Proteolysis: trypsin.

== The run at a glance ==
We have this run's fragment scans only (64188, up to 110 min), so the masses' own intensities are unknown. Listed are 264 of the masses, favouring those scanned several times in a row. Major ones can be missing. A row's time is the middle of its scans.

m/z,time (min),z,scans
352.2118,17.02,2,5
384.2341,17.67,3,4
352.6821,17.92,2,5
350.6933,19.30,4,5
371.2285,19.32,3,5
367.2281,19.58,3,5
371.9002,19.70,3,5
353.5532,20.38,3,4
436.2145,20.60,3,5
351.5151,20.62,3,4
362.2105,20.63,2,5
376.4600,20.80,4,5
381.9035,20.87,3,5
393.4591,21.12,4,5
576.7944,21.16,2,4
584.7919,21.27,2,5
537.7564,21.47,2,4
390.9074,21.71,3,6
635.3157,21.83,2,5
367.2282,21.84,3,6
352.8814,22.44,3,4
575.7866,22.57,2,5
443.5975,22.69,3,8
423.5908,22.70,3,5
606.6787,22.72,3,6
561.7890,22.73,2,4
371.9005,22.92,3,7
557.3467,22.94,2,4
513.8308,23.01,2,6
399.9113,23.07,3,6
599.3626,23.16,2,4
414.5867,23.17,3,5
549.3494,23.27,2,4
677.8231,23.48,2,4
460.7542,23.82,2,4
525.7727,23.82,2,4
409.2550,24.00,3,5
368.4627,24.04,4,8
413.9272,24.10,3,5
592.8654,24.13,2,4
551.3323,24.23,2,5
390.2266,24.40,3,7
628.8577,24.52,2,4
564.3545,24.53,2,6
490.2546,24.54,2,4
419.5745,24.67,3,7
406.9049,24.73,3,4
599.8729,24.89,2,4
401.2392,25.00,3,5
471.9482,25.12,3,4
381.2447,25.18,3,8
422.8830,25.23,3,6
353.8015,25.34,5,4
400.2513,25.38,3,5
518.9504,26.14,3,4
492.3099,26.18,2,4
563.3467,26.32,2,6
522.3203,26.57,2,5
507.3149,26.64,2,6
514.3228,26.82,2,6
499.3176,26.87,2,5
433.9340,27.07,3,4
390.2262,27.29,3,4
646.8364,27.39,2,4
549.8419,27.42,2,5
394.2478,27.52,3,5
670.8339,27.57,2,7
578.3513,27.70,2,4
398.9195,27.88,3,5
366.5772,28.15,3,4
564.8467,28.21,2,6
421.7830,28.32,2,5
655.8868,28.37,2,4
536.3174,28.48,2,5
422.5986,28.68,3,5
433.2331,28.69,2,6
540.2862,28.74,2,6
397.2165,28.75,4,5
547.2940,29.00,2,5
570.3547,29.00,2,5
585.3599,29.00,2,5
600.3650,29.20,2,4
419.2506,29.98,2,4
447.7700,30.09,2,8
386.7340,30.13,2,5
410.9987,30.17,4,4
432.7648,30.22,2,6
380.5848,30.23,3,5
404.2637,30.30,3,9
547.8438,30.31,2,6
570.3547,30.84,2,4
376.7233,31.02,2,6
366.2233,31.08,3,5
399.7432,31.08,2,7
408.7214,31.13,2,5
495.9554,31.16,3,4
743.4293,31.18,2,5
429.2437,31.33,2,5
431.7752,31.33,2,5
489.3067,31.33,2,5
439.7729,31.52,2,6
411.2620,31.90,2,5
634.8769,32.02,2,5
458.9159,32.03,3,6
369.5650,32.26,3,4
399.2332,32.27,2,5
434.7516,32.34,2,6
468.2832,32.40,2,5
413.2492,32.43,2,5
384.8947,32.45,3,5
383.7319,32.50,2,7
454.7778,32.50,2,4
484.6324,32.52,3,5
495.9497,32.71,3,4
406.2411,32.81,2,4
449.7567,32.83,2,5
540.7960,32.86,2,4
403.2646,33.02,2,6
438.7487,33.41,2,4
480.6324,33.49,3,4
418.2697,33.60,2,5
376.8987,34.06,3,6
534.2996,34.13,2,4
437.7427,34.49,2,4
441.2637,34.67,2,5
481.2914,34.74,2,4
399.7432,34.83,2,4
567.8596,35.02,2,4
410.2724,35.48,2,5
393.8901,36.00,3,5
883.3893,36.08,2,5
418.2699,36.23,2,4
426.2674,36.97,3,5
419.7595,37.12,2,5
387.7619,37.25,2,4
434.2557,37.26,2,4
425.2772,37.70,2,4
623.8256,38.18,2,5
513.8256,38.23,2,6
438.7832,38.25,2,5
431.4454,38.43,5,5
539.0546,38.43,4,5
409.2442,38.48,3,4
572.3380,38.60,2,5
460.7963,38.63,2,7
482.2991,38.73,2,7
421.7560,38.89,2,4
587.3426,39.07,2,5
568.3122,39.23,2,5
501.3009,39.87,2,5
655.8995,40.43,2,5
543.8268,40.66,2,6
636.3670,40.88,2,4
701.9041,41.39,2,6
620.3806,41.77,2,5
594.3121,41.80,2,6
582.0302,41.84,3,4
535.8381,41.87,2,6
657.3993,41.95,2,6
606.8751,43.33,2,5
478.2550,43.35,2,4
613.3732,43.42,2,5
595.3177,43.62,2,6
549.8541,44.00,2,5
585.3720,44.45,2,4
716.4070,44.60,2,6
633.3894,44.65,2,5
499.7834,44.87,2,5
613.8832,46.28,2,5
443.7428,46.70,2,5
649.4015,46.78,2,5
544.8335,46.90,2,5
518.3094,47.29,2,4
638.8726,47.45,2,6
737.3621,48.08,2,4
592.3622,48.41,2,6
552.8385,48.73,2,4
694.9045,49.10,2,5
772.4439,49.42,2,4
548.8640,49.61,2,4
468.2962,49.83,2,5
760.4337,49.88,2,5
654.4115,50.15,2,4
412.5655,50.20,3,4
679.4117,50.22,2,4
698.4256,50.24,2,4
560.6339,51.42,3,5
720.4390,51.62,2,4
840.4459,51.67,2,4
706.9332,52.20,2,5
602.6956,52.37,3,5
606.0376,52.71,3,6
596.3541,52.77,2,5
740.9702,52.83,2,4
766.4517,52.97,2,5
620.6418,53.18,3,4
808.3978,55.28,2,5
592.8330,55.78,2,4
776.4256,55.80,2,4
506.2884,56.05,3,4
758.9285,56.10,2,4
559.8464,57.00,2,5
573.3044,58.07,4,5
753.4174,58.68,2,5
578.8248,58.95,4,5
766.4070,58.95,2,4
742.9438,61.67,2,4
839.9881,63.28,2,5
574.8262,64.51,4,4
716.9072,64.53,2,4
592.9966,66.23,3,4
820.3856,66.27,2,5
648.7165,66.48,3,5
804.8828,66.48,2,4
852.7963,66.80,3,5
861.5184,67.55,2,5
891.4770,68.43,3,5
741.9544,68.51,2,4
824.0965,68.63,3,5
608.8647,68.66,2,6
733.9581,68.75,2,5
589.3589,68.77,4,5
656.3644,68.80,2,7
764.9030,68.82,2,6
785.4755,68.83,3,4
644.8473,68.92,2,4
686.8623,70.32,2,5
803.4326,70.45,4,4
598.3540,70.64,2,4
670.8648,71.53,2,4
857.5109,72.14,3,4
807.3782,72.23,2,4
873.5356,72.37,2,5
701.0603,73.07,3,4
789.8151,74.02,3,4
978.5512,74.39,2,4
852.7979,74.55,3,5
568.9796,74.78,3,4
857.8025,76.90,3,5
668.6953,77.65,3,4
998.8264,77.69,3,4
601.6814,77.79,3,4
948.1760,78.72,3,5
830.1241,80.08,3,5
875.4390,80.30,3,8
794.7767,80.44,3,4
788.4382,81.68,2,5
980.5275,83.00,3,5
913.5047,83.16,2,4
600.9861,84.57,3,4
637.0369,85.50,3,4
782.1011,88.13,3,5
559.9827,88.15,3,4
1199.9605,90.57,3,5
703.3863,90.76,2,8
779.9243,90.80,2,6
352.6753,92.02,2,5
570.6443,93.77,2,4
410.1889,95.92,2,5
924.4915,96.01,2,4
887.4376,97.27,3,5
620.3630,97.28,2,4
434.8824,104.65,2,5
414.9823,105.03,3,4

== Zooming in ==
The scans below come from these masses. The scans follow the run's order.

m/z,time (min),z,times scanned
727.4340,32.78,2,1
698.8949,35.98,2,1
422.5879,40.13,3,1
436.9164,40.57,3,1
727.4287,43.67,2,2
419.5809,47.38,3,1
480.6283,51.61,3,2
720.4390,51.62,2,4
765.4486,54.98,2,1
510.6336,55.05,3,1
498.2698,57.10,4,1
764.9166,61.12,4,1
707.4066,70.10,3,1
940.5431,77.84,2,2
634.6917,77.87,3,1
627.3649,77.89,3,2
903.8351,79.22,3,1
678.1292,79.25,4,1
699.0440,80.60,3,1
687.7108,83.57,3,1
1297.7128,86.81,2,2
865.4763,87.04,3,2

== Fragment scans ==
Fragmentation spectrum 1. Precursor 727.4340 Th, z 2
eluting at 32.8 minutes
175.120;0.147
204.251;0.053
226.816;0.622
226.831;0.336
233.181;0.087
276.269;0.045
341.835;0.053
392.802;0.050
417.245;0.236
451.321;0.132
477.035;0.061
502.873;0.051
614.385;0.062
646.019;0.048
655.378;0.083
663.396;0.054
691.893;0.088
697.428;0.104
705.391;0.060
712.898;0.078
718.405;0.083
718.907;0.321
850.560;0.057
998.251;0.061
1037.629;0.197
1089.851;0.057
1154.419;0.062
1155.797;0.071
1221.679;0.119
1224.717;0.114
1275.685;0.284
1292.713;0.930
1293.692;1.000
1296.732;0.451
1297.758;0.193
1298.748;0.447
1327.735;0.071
Fragment matches: -
Possible peptides: unidentified

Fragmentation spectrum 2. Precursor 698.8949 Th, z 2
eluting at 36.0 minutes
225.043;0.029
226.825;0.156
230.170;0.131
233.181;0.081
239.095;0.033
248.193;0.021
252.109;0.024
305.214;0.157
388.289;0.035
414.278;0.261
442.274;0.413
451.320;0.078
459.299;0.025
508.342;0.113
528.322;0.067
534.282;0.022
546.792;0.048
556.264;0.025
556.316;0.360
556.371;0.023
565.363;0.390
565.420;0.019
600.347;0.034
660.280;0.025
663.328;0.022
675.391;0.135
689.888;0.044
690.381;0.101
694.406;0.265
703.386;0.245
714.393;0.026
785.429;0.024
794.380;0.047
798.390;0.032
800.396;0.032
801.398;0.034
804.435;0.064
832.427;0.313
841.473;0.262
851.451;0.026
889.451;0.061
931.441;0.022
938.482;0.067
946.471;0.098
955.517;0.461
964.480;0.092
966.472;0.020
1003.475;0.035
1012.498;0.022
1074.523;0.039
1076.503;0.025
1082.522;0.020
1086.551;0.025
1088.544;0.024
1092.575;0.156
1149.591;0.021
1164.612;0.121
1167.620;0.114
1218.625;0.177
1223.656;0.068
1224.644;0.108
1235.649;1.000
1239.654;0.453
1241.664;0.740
Fragment matches: 955.517 (y(6)); 442.274 (b(1)); 565.363 (y(3)); 556.316 (b(2)); 832.427 (b(4)); 694.406 (y(4)); 841.473 (y(5)); 414.278 (a(1)); 703.386 (b(3)); 305.214 (whole tag); 675.391 (a(3)); 508.342 (y(2)); 690.381 (precursor-NH3^2+); 946.471 (b(6)); 451.320 (y(1)); 528.322 (a(2)); 938.482 (y(6)-NH3); 804.435 (a(4)); 889.451 (b(5)); 689.888 (precursor-H2O^2+)
Possible peptides:
#1 (+304.21)-HNFEGGK(+304.21) (near certain, 99%)
Probable co-eluting peptide: (+304.21)-NDETSDADGTANPTAGVR, charge 3, m/z 699.00; its peaks: 534.282 (b(2)); 600.347 (y(6)); 663.328 (b(3)); 714.393 (y(7)); 785.429 (y(8))

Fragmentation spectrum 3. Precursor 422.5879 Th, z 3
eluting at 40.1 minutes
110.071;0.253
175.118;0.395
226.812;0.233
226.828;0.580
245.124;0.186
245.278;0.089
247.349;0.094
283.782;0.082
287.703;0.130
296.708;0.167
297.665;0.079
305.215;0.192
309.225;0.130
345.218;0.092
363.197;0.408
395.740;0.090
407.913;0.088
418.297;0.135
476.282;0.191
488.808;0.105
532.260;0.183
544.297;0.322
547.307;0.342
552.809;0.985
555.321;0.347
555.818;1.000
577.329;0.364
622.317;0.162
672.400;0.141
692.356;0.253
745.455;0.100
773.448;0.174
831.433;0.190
Fragment matches: 363.197 (y(3)); 175.118 (y(1)); 577.329 (y(5)); 692.356 (y(6)); 305.215 (whole tag); 476.282 (y(4)); 831.433 (y(7)-NH3); 245.124 (y(2)-NH3); 773.448 (b(4)-NH3); 672.400 (b(3)-NH3); 418.297 (b(1)); 287.703 (b(2)^2+); 345.218 (b(3)^2+); 395.740 (b(4)^2+)
Possible peptides:
#1 (+304.21)-LRDTITSR (near certain, 99%)

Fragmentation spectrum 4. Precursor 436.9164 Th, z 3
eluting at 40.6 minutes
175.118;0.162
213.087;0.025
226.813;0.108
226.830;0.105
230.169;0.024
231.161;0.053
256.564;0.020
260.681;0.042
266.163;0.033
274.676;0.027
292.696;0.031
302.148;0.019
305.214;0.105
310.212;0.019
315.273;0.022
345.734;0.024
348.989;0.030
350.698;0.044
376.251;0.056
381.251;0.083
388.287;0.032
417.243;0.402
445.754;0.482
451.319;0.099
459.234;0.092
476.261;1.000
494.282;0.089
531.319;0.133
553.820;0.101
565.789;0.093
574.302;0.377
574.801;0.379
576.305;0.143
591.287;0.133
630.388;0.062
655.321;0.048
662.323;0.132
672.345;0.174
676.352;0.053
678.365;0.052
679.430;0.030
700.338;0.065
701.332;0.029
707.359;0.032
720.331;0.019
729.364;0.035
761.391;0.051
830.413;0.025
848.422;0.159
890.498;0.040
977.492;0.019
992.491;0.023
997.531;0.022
Fragment matches: 476.261 (y(4)); 445.754 (b(6)^2+); 417.243 (b(5)^2+); 175.118 (y(1)); 848.422 (y(8)); 531.319 (b(2)-NH3); 591.287 (y(5)); 662.323 (y(6)); 305.214 (whole tag); 459.234 (y(4)-NH3); 494.282 (b(7)^2+); 630.388 (b(3)-NH3); 231.161 (b(1)^2+); 761.391 (y(7)); 890.498 (b(6)); 266.163 (b(2)-NH3^2+); 274.676 (b(2)^2+); 830.413 (y(8)-H2O); 302.148 (GPF internal)
Possible peptides:
#1 (+304.21)-RSVADGPFR (near certain, 99%)

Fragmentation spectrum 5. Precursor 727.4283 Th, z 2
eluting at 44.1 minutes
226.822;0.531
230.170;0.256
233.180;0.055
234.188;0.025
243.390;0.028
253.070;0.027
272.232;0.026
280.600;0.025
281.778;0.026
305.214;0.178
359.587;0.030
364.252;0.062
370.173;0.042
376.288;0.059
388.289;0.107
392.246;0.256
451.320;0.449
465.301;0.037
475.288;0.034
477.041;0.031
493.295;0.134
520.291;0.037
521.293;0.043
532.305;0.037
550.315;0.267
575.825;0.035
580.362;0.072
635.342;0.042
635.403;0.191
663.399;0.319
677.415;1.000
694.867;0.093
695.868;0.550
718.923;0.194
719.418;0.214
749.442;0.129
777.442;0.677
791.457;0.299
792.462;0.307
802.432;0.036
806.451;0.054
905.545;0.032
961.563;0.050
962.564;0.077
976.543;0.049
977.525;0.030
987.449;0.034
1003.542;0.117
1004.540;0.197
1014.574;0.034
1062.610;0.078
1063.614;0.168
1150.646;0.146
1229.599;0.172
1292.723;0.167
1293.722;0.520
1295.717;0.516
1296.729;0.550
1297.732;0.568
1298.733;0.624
Fragment matches: 677.415 (y(3)); 777.442 (b(5)); 451.320 (y(1)); 663.399 (b(4)); 792.462 (y(4) isotope); 791.457 (y(4)); 550.315 (b(3)); 392.246 (b(1)); 635.403 (a(4)); 305.214 (whole tag); 493.295 (b(2)); 749.442 (a(5)); 1003.542 (b(7)); 1062.610 (y(7)); 580.362 (y(2)); 364.252 (a(1)); 961.563 (y(6)); 532.305 (b(3)-H2O); 465.301 (a(2)); 475.288 (b(2)-H2O)
Possible peptides:
#1 (+304.21)-STGINPEK(+304.21) (near certain, 99%)

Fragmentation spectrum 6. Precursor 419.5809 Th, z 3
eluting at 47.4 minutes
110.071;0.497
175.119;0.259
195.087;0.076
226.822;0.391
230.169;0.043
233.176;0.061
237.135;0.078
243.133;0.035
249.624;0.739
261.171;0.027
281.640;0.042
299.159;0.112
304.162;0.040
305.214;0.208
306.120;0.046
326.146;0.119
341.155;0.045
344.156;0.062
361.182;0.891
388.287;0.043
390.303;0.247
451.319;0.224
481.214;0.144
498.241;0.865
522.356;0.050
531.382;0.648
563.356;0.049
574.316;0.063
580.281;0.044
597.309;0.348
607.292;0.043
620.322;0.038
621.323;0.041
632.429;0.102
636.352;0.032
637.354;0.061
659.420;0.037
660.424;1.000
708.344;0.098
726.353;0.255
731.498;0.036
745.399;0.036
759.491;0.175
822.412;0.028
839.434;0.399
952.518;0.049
Fragment matches: 660.424 (b(3)); 361.182 (y(3)); 498.241 (y(4)); 249.624 (y(4)^2+); 531.382 (b(2)); 110.071 (Imm-H); 839.434 (y(7)); 597.309 (y(5)); 175.119 (y(1)); 726.353 (y(6)); 390.303 (a(1)); 305.214 (whole tag); 759.491 (b(4)); 481.214 (y(4)-NH3); 299.159 (y(5)^2+); 632.429 (a(3)); 708.344 (y(6)-H2O); 237.135 (VH internal); 195.087 (HG internal); 344.156 (y(3)-NH3); 580.281 (y(5)-NH3); 304.162 (y(2)); 731.498 (a(4)); 243.133 (LE internal); 822.412 (y(7)-NH3)
Possible peptides:
#1 (+304.21)-ILEVHGER (near certain, 99%)

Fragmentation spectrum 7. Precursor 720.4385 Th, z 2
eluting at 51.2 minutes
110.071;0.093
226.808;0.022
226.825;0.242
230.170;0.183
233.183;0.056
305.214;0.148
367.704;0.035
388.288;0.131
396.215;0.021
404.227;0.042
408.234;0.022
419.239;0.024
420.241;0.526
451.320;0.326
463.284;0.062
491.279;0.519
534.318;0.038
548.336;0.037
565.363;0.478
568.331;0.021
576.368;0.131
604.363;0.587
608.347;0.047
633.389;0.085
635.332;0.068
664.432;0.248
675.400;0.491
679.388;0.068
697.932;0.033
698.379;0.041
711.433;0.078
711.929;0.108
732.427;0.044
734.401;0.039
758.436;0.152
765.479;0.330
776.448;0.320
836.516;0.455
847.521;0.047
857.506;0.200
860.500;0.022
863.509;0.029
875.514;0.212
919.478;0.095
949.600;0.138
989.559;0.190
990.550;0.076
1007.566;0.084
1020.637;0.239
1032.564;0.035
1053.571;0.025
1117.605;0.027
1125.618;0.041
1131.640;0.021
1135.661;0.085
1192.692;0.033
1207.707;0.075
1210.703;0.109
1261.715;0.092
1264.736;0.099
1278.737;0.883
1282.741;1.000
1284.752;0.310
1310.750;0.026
Fragment matches: 604.363 (b(3)); 420.241 (b(1)); 491.279 (b(2)); 675.400 (b(4)); 565.363 (y(2)); 836.516 (y(5)); 765.479 (y(4)); 451.320 (y(1)); 776.448 (b(5)); 664.432 (y(3)); 1020.637 (y(7)); 875.514 (b(6)); 857.506 (b(6)-H2O); 989.559 (b(7)); 758.436 (b(5)-H2O); 305.214 (whole tag); 949.600 (y(6)); 576.368 (a(3)); 711.929 (precursor-NH3^2+); 711.433 (precursor-H2O^2+); 463.284 (a(2)); 847.521 (a(6)); 548.336 (y(2)-NH3)
Possible peptides:
#1 (+304.21)-DAIATVNK(+304.21) (near certain, 99%)

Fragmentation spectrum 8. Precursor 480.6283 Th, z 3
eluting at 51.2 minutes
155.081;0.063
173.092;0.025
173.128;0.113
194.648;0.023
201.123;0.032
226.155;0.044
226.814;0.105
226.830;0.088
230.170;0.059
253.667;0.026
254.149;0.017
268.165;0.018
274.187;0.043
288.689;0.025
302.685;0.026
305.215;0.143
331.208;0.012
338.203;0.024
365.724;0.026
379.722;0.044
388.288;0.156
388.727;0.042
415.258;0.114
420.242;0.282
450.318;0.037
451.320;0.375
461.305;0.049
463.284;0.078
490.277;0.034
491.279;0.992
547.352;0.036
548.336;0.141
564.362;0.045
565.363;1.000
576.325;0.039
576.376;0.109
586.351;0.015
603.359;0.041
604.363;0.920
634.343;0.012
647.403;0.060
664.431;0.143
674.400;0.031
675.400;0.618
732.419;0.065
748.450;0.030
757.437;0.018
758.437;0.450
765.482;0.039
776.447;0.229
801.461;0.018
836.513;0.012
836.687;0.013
Same neutral mass as scan 7, at another charge and at about the same time. The peaks in common include that scan's b(3), b(4), b(5), y(1), y(2), y(3), y(4) and y(5).
Fragment matches: 565.363 (y(2)); 491.279 (b(2)); 604.363 (b(3)); 675.400 (b(4)); 758.437 (b(5)-H2O); 451.320 (y(1)); 420.242 (b(1)); 776.447 (b(5)); 305.215 (whole tag); 664.431 (y(3)); 548.336 (y(2)-NH3); 173.128 (TV-CO internal); 463.284 (a(2)); 155.081 (AT-H2O internal); 647.403 (y(3)-NH3); 765.482 (y(4)); 547.352 (y(2)-H2O); 201.123 (TV internal); 748.450 (y(4)-NH3); 173.092 (AT internal); 586.351 (b(3)-H2O); 836.513 (y(5))
Possible peptides:
#1 (+304.21)-DAIATVNK(+304.21) (near certain, 99%)

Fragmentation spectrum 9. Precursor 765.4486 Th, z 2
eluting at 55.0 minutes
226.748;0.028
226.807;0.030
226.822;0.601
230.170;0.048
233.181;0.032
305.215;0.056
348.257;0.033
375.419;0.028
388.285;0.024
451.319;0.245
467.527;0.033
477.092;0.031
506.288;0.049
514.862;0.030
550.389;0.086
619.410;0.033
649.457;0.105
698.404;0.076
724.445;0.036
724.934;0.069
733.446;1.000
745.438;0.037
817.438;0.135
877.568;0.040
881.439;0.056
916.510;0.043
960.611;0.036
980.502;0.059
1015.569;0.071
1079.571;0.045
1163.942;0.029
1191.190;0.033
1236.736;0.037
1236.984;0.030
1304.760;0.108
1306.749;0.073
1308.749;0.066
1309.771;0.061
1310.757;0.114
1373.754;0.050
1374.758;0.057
Fragment matches: 733.446 (precursor-CH4SO^2+); 451.319 (y(1)); 817.438 (b(5)-CH4SO); 649.457 (y(3)); 550.389 (y(2)); 1015.569 (b(7)-CH4SO); 980.502 (b(6)); 305.215 (whole tag); 881.439 (b(5)); 506.288 (b(2)); 1079.571 (b(7)); 916.510 (b(6)-CH4SO); 877.568 (y(5))
Possible peptides:
#1 (+304.21)-NSM(+15.99)LDVVK(+304.21) (near certain, 98%)

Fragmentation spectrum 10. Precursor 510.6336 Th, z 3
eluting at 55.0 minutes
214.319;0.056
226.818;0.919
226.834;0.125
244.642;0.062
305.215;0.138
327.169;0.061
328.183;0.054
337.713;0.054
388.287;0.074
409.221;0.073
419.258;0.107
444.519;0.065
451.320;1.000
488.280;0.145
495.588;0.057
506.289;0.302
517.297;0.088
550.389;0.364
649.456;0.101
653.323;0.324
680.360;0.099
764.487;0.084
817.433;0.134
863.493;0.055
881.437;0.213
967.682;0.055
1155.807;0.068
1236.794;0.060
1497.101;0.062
Same neutral mass as scan 9, at another charge and at about the same time. Recurring here: scan 9's b(2), b(5), y(1), y(2) and y(3).
Fragment matches: 451.320 (y(1)); 550.389 (y(2)); 653.323 (b(3)); 506.289 (b(2)); 881.437 (b(5)); 488.280 (b(2)-H2O); 305.215 (whole tag); 817.433 (b(5)-CH4SO); 419.258 (b(1)); 649.456 (y(3)); 764.487 (y(4))
Possible peptides:
#1 (+304.21)-NSM(+15.99)LDVVK(+304.21) (near certain, 99%)

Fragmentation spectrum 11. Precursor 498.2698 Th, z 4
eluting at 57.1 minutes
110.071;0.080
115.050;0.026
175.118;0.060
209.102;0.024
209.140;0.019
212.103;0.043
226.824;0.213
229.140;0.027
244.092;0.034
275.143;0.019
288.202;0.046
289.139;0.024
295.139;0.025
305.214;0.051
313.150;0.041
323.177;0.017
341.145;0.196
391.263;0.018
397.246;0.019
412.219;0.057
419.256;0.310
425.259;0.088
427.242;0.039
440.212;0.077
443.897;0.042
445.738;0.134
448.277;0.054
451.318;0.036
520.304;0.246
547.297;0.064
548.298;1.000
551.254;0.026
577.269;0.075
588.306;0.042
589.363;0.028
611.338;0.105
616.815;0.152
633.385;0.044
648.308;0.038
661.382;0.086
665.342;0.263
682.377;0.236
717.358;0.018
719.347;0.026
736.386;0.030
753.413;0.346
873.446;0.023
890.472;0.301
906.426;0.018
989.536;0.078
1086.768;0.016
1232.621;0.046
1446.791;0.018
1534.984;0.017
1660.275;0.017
Fragment matches: 548.298 (b(2)); 753.413 (y(6)); 419.256 (b(1)); 890.472 (y(7)); 665.342 (y(12)^2+); 520.304 (a(2)); 682.377 (y(5)); 341.145 (PGGE internal); 616.815 (y(11)^2+); 445.738 (y(7)^2+); 611.338 (y(4)); 425.259 (y(3)); 661.382 (b(3)); 110.071 (Imm-H); 989.536 (y(8)); 440.212 (PGGEV internal); 577.269 (PGGEVH internal); 175.118 (y(1)); 305.214 (whole tag); 1232.621 (y(11)); 288.202 (y(2)); 633.385 (a(3)); 212.103 (PGG internal); 443.897 (y(12)^3+); 588.306 (y(10)^2+); 244.092 (GGE internal); 736.386 (y(6)-NH3); 115.050 (GG internal); 209.102 (HA internal); 873.446 (y(7)-NH3); 391.263 (a(1))
Possible peptides:
#1 (+304.21)-NELPGGEVHAAWHLR (near certain, 99%)

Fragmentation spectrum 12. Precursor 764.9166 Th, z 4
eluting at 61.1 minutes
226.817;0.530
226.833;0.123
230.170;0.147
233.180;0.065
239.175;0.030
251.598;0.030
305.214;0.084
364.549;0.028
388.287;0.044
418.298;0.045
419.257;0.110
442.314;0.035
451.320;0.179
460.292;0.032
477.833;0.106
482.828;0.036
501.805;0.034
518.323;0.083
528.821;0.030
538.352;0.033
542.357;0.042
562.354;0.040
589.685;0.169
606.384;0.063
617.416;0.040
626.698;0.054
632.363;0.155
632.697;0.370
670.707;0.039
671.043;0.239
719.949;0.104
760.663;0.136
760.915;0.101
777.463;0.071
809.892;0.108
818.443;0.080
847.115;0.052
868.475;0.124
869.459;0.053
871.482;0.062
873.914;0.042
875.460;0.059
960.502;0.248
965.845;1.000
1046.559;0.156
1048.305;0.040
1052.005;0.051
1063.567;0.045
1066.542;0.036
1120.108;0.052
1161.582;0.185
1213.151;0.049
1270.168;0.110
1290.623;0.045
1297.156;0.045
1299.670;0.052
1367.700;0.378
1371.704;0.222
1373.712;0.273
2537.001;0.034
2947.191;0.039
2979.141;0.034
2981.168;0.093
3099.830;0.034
Fragment matches: 632.697 (y(11)^3+); 671.043 (y(12)^3+); 1161.582 (b(7)); 451.320 (y(1)); 589.685 (y(10)^3+); 1046.559 (b(6)); 632.363 (b(3)); 760.663 (precursor-NH3^4+); 1270.168 (y(16)^2+); 419.257 (b(1)); 809.892 (b(11)^2+); 477.833 (y(3)^2+); 719.949 (y(7)^2+); 760.915 (precursor-NH3^4+ isotope); 305.214 (whole tag); 518.323 (b(2)); 818.443 (b(4)); 777.463 (y(8)^2+); 606.384 (y(5)^2+); 869.459 (b(17)^3+); 847.115 (y(16)^3+); 1120.108 (y(14)^2+); 1052.005 (b(15)^2+); 1213.151 (y(15)^2+); 1063.567 (y(13)^2+); 1290.623 (b(8)); 873.914 (b(12)^2+); 542.357 (y(4)^2+); 442.314 (y(2)^2+)
Possible peptides:
#1 (+304.21)-NVNWLDDEGRDQVQEAK(+304.21)K(+304.21) (near certain, 99%)

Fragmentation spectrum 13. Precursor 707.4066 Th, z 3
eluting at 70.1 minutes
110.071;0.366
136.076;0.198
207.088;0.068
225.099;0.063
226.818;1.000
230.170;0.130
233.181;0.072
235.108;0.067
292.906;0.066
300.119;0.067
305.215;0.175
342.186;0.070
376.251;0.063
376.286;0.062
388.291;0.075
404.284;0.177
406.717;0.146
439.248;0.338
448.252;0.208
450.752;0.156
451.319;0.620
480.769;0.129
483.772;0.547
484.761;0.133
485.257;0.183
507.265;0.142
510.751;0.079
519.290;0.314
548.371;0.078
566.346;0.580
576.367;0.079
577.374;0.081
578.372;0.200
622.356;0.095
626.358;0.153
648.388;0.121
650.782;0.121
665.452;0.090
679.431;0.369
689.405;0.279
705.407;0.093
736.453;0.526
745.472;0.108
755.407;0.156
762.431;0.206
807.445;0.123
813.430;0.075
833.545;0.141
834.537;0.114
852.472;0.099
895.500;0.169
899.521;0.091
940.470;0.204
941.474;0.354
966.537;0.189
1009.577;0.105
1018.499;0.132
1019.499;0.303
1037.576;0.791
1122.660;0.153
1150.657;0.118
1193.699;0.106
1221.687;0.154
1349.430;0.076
Fragment matches: 1037.576 (b(10)); 451.319 (y(1)); 566.346 (y(2)); 483.772 (b(9)^2+); 736.453 (y(4)); 679.431 (y(3)); 439.248 (b(8)-H2O^2+); 519.290 (b(10)^2+); 448.252 (b(8)^2+); 136.076 (Imm-Y); 966.537 (b(9)); 305.215 (whole tag); 895.500 (b(8)); 1221.687 (b(12)); 626.358 (b(5)); 1122.660 (a(11)); 1150.657 (b(11)); 1193.699 (a(12)); 1009.577 (a(10)); 705.407 (b(6)-H2O); 899.521 (y(5)); 235.108 (AY internal)
Possible peptides:
#1 RIINEPTAAALAYGLDK(+304.21) (near certain, 99%)

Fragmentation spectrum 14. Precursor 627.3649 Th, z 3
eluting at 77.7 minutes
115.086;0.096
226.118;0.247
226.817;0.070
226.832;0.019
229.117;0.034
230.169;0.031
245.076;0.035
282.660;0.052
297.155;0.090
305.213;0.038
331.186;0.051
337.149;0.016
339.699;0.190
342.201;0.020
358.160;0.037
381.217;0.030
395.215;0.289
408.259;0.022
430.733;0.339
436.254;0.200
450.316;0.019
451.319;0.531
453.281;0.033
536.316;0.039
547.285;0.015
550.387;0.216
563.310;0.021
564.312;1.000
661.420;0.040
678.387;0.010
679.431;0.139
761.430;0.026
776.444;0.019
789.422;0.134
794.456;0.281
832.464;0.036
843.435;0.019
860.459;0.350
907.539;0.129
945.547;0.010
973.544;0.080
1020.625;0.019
Fragment matches: 564.312 (b(2)); 451.319 (y(1)); 860.459 (b(5)); 794.456 (y(4)); 226.118 (QP internal); 550.387 (y(2)); 436.254 (b(1)); 679.431 (y(3)); 789.422 (b(4)); 907.539 (y(5)); 297.155 (PQA internal); 973.544 (b(6)); 661.420 (y(3)-H2O); 536.316 (a(2)); 305.213 (whole tag); 358.160 (IDE internal); 832.464 (a(5)); 245.076 (DE internal); 229.117 (ID internal); 761.430 (a(4)); 408.259 (a(1)); 342.201 (IID internal); 776.444 (y(4)-H2O); 1020.625 (y(6)); 843.435 (b(5)-NH3); 547.285 (b(2)-NH3); 945.547 (a(6))
Possible peptides:
#1 (+304.21)-MQPQAIIDEVK(+304.21) (near certain, 99%)

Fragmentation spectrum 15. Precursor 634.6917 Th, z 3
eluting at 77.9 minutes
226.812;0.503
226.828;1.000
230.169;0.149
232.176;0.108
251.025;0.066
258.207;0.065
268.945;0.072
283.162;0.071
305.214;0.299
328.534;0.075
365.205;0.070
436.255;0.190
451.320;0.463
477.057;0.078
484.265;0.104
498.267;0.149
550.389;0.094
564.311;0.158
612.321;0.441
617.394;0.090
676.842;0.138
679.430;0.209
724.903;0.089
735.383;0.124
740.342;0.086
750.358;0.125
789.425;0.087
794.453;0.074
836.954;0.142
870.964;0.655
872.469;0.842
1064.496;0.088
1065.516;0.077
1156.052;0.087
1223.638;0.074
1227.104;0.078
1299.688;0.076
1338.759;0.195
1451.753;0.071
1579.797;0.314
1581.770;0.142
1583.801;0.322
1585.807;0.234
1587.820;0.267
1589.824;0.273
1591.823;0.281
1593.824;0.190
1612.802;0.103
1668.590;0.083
Against scan 14, the neutral mass is about 21.98 Da heavier. The peaks in common include scan 14's b(1), b(2), b(4), y(1), y(2) and y(3).
Fragment matches: 451.320 (y(1)); 305.214 (whole tag); 679.430 (y(3)); 1338.759 (y(9)); 436.255 (b(1)); 564.311 (b(2)); 550.389 (y(2)); 724.903 (y(10)-H2O^2+); 789.425 (b(4)); 1223.638 (b(8)); 1451.753 (b(10))
Possible peptides:
#1 (+304.21)-MQPQAIIDEVK(+304.21) with a sodium ion in place of a proton (+21.982 Da); the site is not settled (very likely, 90%)

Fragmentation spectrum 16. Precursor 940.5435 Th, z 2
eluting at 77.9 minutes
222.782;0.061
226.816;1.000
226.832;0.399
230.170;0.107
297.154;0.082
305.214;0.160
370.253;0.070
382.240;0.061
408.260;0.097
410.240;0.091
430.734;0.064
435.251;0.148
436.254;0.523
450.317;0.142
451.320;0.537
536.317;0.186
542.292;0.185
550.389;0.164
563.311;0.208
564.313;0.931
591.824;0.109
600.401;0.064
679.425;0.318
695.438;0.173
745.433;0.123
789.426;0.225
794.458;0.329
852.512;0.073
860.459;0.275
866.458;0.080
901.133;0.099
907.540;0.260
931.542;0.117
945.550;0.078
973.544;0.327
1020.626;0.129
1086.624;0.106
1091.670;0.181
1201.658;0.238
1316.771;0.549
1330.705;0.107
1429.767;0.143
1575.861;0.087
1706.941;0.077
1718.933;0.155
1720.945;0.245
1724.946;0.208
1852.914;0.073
The same neutral mass as scan 14, in a different charge state and at about the same time. Shared peaks include scan 14's b(5), b(6), y(1), y(2), y(3), y(4), y(5) and y(6).
Fragment matches: 564.313 (b(2)); 1316.771 (y(9)); 451.320 (y(1)); 436.254 (b(1)); 794.458 (y(4)); 973.544 (b(6)); 679.425 (y(3)); 860.459 (b(5)); 907.540 (y(5)); 1201.658 (b(8)); 789.426 (b(4)); 536.317 (a(2)); 1091.670 (y(7)); 550.389 (y(2)); 305.214 (whole tag); 1429.767 (b(10)); 1020.626 (y(6)); 931.542 (precursor-H2O^2+); 1330.705 (b(9)); 1086.624 (b(7)); 408.260 (a(1)); 410.240 (PQAI internal); 297.154 (PQA internal); 945.550 (a(6))
Possible peptides:
#1 (+304.21)-MQPQAIIDEVK(+304.21) (near certain, 99%)

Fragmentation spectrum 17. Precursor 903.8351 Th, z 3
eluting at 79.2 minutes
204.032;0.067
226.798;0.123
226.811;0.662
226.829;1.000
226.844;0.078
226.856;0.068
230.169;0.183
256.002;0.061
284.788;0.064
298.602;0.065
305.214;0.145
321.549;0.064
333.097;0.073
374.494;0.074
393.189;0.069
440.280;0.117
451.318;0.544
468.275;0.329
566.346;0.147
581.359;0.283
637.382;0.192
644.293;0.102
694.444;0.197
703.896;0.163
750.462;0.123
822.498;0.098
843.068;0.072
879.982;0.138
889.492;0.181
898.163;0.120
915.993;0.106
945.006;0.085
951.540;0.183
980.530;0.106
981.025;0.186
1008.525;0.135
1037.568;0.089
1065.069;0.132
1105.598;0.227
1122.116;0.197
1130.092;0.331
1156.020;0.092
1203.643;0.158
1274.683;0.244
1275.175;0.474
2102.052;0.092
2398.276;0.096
Fragment matches: 451.318 (y(1)); 1130.092 (b(17)^2+); 468.275 (b(1)); 581.359 (b(2)); 1105.598 (y(7)); 694.444 (b(3)); 637.382 (y(3)); 981.025 (b(14)^2+ isotope); 951.540 (b(5)); 703.896 (b(9)^2+); 566.346 (y(2)); 305.214 (whole tag); 879.982 (y(13)^2+); 1008.525 (y(15)^2+); 1065.069 (y(16)^2+); 750.462 (y(4)); 898.163 (precursor-NH3^3+); 440.280 (a(1)); 915.993 (b(13)^2+); 980.530 (b(14)^2+); 822.498 (b(4))
Possible peptides:
#1 (+304.21)-YLIQELGREPTPEEIADK(+304.21) (near certain, 99%)

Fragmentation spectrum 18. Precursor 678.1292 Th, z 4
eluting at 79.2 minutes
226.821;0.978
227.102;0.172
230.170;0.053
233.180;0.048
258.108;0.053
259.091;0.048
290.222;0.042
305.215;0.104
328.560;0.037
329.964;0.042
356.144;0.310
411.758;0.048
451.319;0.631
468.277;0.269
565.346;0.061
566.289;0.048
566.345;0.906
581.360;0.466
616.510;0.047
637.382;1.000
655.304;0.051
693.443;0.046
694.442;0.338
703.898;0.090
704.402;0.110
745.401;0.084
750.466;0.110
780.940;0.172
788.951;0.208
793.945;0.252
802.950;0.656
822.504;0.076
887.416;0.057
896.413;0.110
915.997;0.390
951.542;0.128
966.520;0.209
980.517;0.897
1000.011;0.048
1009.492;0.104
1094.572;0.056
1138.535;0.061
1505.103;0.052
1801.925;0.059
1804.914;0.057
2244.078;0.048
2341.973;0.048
The same neutral mass as scan 17, in a different charge state and at about the same time. The peaks in common include scan 17's b(5), b(9)^2+, b(13)^2+, b(14)^2+, y(1), y(2), y(3) and y(4).
Fragment matches: 637.382 (y(3)); 566.345 (y(2)); 980.517 (b(14)^2+); 802.950 (b(11)^2+); 451.319 (y(1)); 581.360 (b(2)); 915.997 (b(13)^2+); 694.442 (b(3)); 356.144 (PEE internal); 468.277 (b(1)); 793.945 (b(11)-H2O^2+); 227.102 (EP internal); 951.542 (b(5)); 704.402 (b(9)^2+ isotope); 750.466 (y(4)); 305.215 (whole tag); 703.898 (b(9)^2+); 822.504 (b(4)); 258.108 (QE internal); 259.091 (EE internal); 1000.011 (y(15)-NH3^2+)
Possible peptides:
#1 (+304.21)-YLIQELGREPTPEEIADK(+304.21) (near certain, 99%)

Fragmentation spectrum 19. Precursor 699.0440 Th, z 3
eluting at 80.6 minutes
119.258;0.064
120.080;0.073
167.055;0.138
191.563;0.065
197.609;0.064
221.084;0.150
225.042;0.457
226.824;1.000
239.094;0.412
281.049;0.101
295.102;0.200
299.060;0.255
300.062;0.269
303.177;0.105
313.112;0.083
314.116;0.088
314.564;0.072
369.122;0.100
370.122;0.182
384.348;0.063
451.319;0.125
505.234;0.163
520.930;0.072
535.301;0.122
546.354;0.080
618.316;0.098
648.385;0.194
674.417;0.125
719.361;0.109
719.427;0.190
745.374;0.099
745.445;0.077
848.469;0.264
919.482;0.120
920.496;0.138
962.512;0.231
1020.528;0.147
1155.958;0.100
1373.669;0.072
Fragment matches: 848.469 (b(5)); 962.512 (b(6)); 648.385 (b(3)); 719.427 (b(4)); 505.234 (y(5)); 1020.528 (y(10)); 535.301 (b(2)); 919.482 (y(9)); 719.361 (y(7)); 303.177 (y(3)); 618.316 (y(6))
Possible peptides:
#1 (+304.21)-ETLAENLTSLTLSN(+0.98)GAR (very likely, 95%)

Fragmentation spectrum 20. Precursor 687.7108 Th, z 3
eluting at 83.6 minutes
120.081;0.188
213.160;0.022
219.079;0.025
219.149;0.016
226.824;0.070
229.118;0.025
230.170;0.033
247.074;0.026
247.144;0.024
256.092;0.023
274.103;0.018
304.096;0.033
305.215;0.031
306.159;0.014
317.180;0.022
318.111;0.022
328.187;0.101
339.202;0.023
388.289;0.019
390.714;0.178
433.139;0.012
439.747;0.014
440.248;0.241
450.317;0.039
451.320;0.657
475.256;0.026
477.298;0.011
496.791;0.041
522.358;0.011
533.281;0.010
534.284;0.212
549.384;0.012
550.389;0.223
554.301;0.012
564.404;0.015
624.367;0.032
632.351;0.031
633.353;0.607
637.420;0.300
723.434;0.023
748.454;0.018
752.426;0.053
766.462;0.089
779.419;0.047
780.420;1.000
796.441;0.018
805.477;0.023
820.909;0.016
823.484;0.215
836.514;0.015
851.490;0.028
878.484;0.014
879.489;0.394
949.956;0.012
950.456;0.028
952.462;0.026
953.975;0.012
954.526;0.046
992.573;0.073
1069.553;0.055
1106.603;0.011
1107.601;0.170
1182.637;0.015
Fragment matches: 780.420 (b(5)); 451.320 (y(1)); 633.353 (b(4)); 879.489 (b(6)); 637.420 (y(3)); 550.389 (y(2)); 823.484 (y(5)); 534.284 (b(3)); 120.081 (Imm-F); 1107.601 (b(8)); 328.187 (VLD internal); 766.462 (y(4)); 992.573 (b(7)); 1069.553 (y(7)); 752.426 (a(5)); 954.526 (y(6)); 304.096 (DMG internal); 632.351 (y(9)-H2O^2+); 305.215 (whole tag); 851.490 (a(6)); 475.256 (FVLD internal); 247.074 (DM internal); 219.079 (DM-CO internal); 229.118 (LD internal); 247.144 (VF internal); 256.092 (GES-H2O internal); 805.477 (y(5)-H2O); 213.160 (VL internal); 318.111 (MGE internal); 748.454 (y(4)-H2O); 274.103 (GES internal); 219.149 (VF-CO internal); 1182.637 (y(8)); 433.139 (DMGE internal)
Possible peptides:
#1 (+304.21)-GGDVFVLDMGESVK(+304.21) (near certain, 99%)

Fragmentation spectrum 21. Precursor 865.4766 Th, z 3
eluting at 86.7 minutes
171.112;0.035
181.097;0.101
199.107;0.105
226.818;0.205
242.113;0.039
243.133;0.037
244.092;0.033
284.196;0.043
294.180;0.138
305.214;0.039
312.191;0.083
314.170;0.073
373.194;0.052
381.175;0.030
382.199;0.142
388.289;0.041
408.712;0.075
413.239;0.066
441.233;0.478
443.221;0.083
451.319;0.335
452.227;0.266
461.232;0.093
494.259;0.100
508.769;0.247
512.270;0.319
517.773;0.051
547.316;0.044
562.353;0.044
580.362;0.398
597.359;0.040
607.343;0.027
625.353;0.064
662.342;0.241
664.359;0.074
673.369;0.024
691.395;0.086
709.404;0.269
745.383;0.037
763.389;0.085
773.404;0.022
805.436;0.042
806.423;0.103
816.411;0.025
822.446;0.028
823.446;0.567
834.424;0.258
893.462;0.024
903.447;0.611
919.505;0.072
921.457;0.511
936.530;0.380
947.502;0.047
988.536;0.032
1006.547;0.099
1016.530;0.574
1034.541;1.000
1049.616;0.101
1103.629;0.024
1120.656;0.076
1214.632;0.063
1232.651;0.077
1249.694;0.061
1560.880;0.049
Fragment matches: 1034.541 (b(8)); 903.447 (b(7)-H2O); 1016.530 (b(8)-H2O); 823.446 (y(4)); 921.457 (b(7)); 441.233 (PTIE internal); 580.362 (y(2)); 936.530 (y(5)); 451.319 (y(1)); 512.270 (PTIEA internal); 709.404 (y(3)); 834.424 (b(6)); 662.342 (b(4)); 294.180 (IPT-H2O internal); 199.107 (PT internal); 806.423 (y(4)-NH3); 181.097 (PT-H2O internal); 1049.616 (y(6)); 1006.547 (a(8)); 691.395 (y(3)-H2O); 763.389 (b(5)); 312.191 (IPT internal); 1232.651 (b(10)); 1120.656 (y(7)); 314.170 (IEA internal); 919.505 (y(5)-NH3); 625.353 (y(8)^2+); 1214.632 (b(10)-H2O); 1249.694 (y(8)); 1560.880 (y(11)); 562.353 (y(2)-H2O); 547.316 (b(3)); 805.436 (y(4)-H2O); 305.214 (whole tag); 243.133 (IE internal); 745.383 (b(5)-H2O); 171.112 (PT-CO internal); 244.092 (NE internal); 816.411 (b(6)-H2O); 1103.629 (y(7)-NH3); 893.462 (a(7))
Possible peptides:
#1 (+304.21)-NAGDTASIPTIEAILNEEK(+304.21) (near certain, 99%)

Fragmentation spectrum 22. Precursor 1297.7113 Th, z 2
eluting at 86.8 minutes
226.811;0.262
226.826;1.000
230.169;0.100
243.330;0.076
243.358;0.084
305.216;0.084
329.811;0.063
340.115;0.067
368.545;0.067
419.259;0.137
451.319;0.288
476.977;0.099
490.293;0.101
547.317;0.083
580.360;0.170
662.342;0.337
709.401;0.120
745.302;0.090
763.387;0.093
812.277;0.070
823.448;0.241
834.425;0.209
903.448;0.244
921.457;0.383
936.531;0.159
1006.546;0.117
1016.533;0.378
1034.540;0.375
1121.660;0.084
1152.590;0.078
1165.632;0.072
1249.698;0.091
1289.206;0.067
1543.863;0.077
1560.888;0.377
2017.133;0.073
The same neutral mass as scan 21, in a different charge state and at about the same time. Shared peaks include that scan's b(8), y(1), y(2), y(3), y(4), y(5), y(8) and y(11).
Fragment matches: 921.457 (b(7)); 1016.533 (b(8)-H2O); 1560.888 (y(11)); 1034.540 (b(8)); 662.342 (b(4)); 451.319 (y(1)); 903.448 (b(7)-H2O); 823.448 (y(4)); 834.425 (b(6)); 580.360 (y(2)); 936.531 (y(5)); 419.259 (b(1)); 709.401 (y(3)); 1006.546 (a(8)); 490.293 (b(2)); 763.387 (b(5)); 1249.698 (y(8)); 305.216 (whole tag); 547.317 (b(3)); 1543.863 (y(11)-NH3); 1289.206 (precursor-NH3^2+)
Possible peptides:
#1 (+304.21)-NAGDTASIPTIEAILNEEK(+304.21) (near certain, 99%)

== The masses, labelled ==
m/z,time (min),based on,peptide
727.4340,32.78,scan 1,unlabelled
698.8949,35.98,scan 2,(+304.21)-HNFEGGK(+304.21)
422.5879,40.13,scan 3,(+304.21)-LRDTITSR
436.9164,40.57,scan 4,(+304.21)-RSVADGPFR
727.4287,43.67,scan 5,(+304.21)-STGINPEK(+304.21)
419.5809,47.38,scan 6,(+304.21)-ILEVHGER
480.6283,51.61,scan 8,(+304.21)-DAIATVNK(+304.21)
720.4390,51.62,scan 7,(+304.21)-DAIATVNK(+304.21)
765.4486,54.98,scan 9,(+304.21)-NSM(+15.99)LDVVK(+304.21)
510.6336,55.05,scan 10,(+304.21)-NSM(+15.99)LDVVK(+304.21)
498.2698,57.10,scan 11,(+304.21)-NELPGGEVHAAWHLR
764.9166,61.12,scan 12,(+304.21)-NVNWLDDEGRDQVQEAK(+304.21)K(+304.21)
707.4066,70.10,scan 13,RIINEPTAAALAYGLDK(+304.21)
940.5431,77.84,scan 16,(+304.21)-MQPQAIIDEVK(+304.21)
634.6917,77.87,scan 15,(+304.21)-MQPQAIIDEVK(+304.21) + a sodium ion in place of a proton (+21.982 Da) (site open)
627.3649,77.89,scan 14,(+304.21)-MQPQAIIDEVK(+304.21)
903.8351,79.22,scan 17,(+304.21)-YLIQELGREPTPEEIADK(+304.21)
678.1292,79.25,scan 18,(+304.21)-YLIQELGREPTPEEIADK(+304.21)
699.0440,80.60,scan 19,(+304.21)-ETLAENLTSLTLSN(+0.98)GAR
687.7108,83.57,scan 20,(+304.21)-GGDVFVLDMGESVK(+304.21)
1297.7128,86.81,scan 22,(+304.21)-NAGDTASIPTIEAILNEEK(+304.21)
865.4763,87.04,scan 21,(+304.21)-NAGDTASIPTIEAILNEEK(+304.21)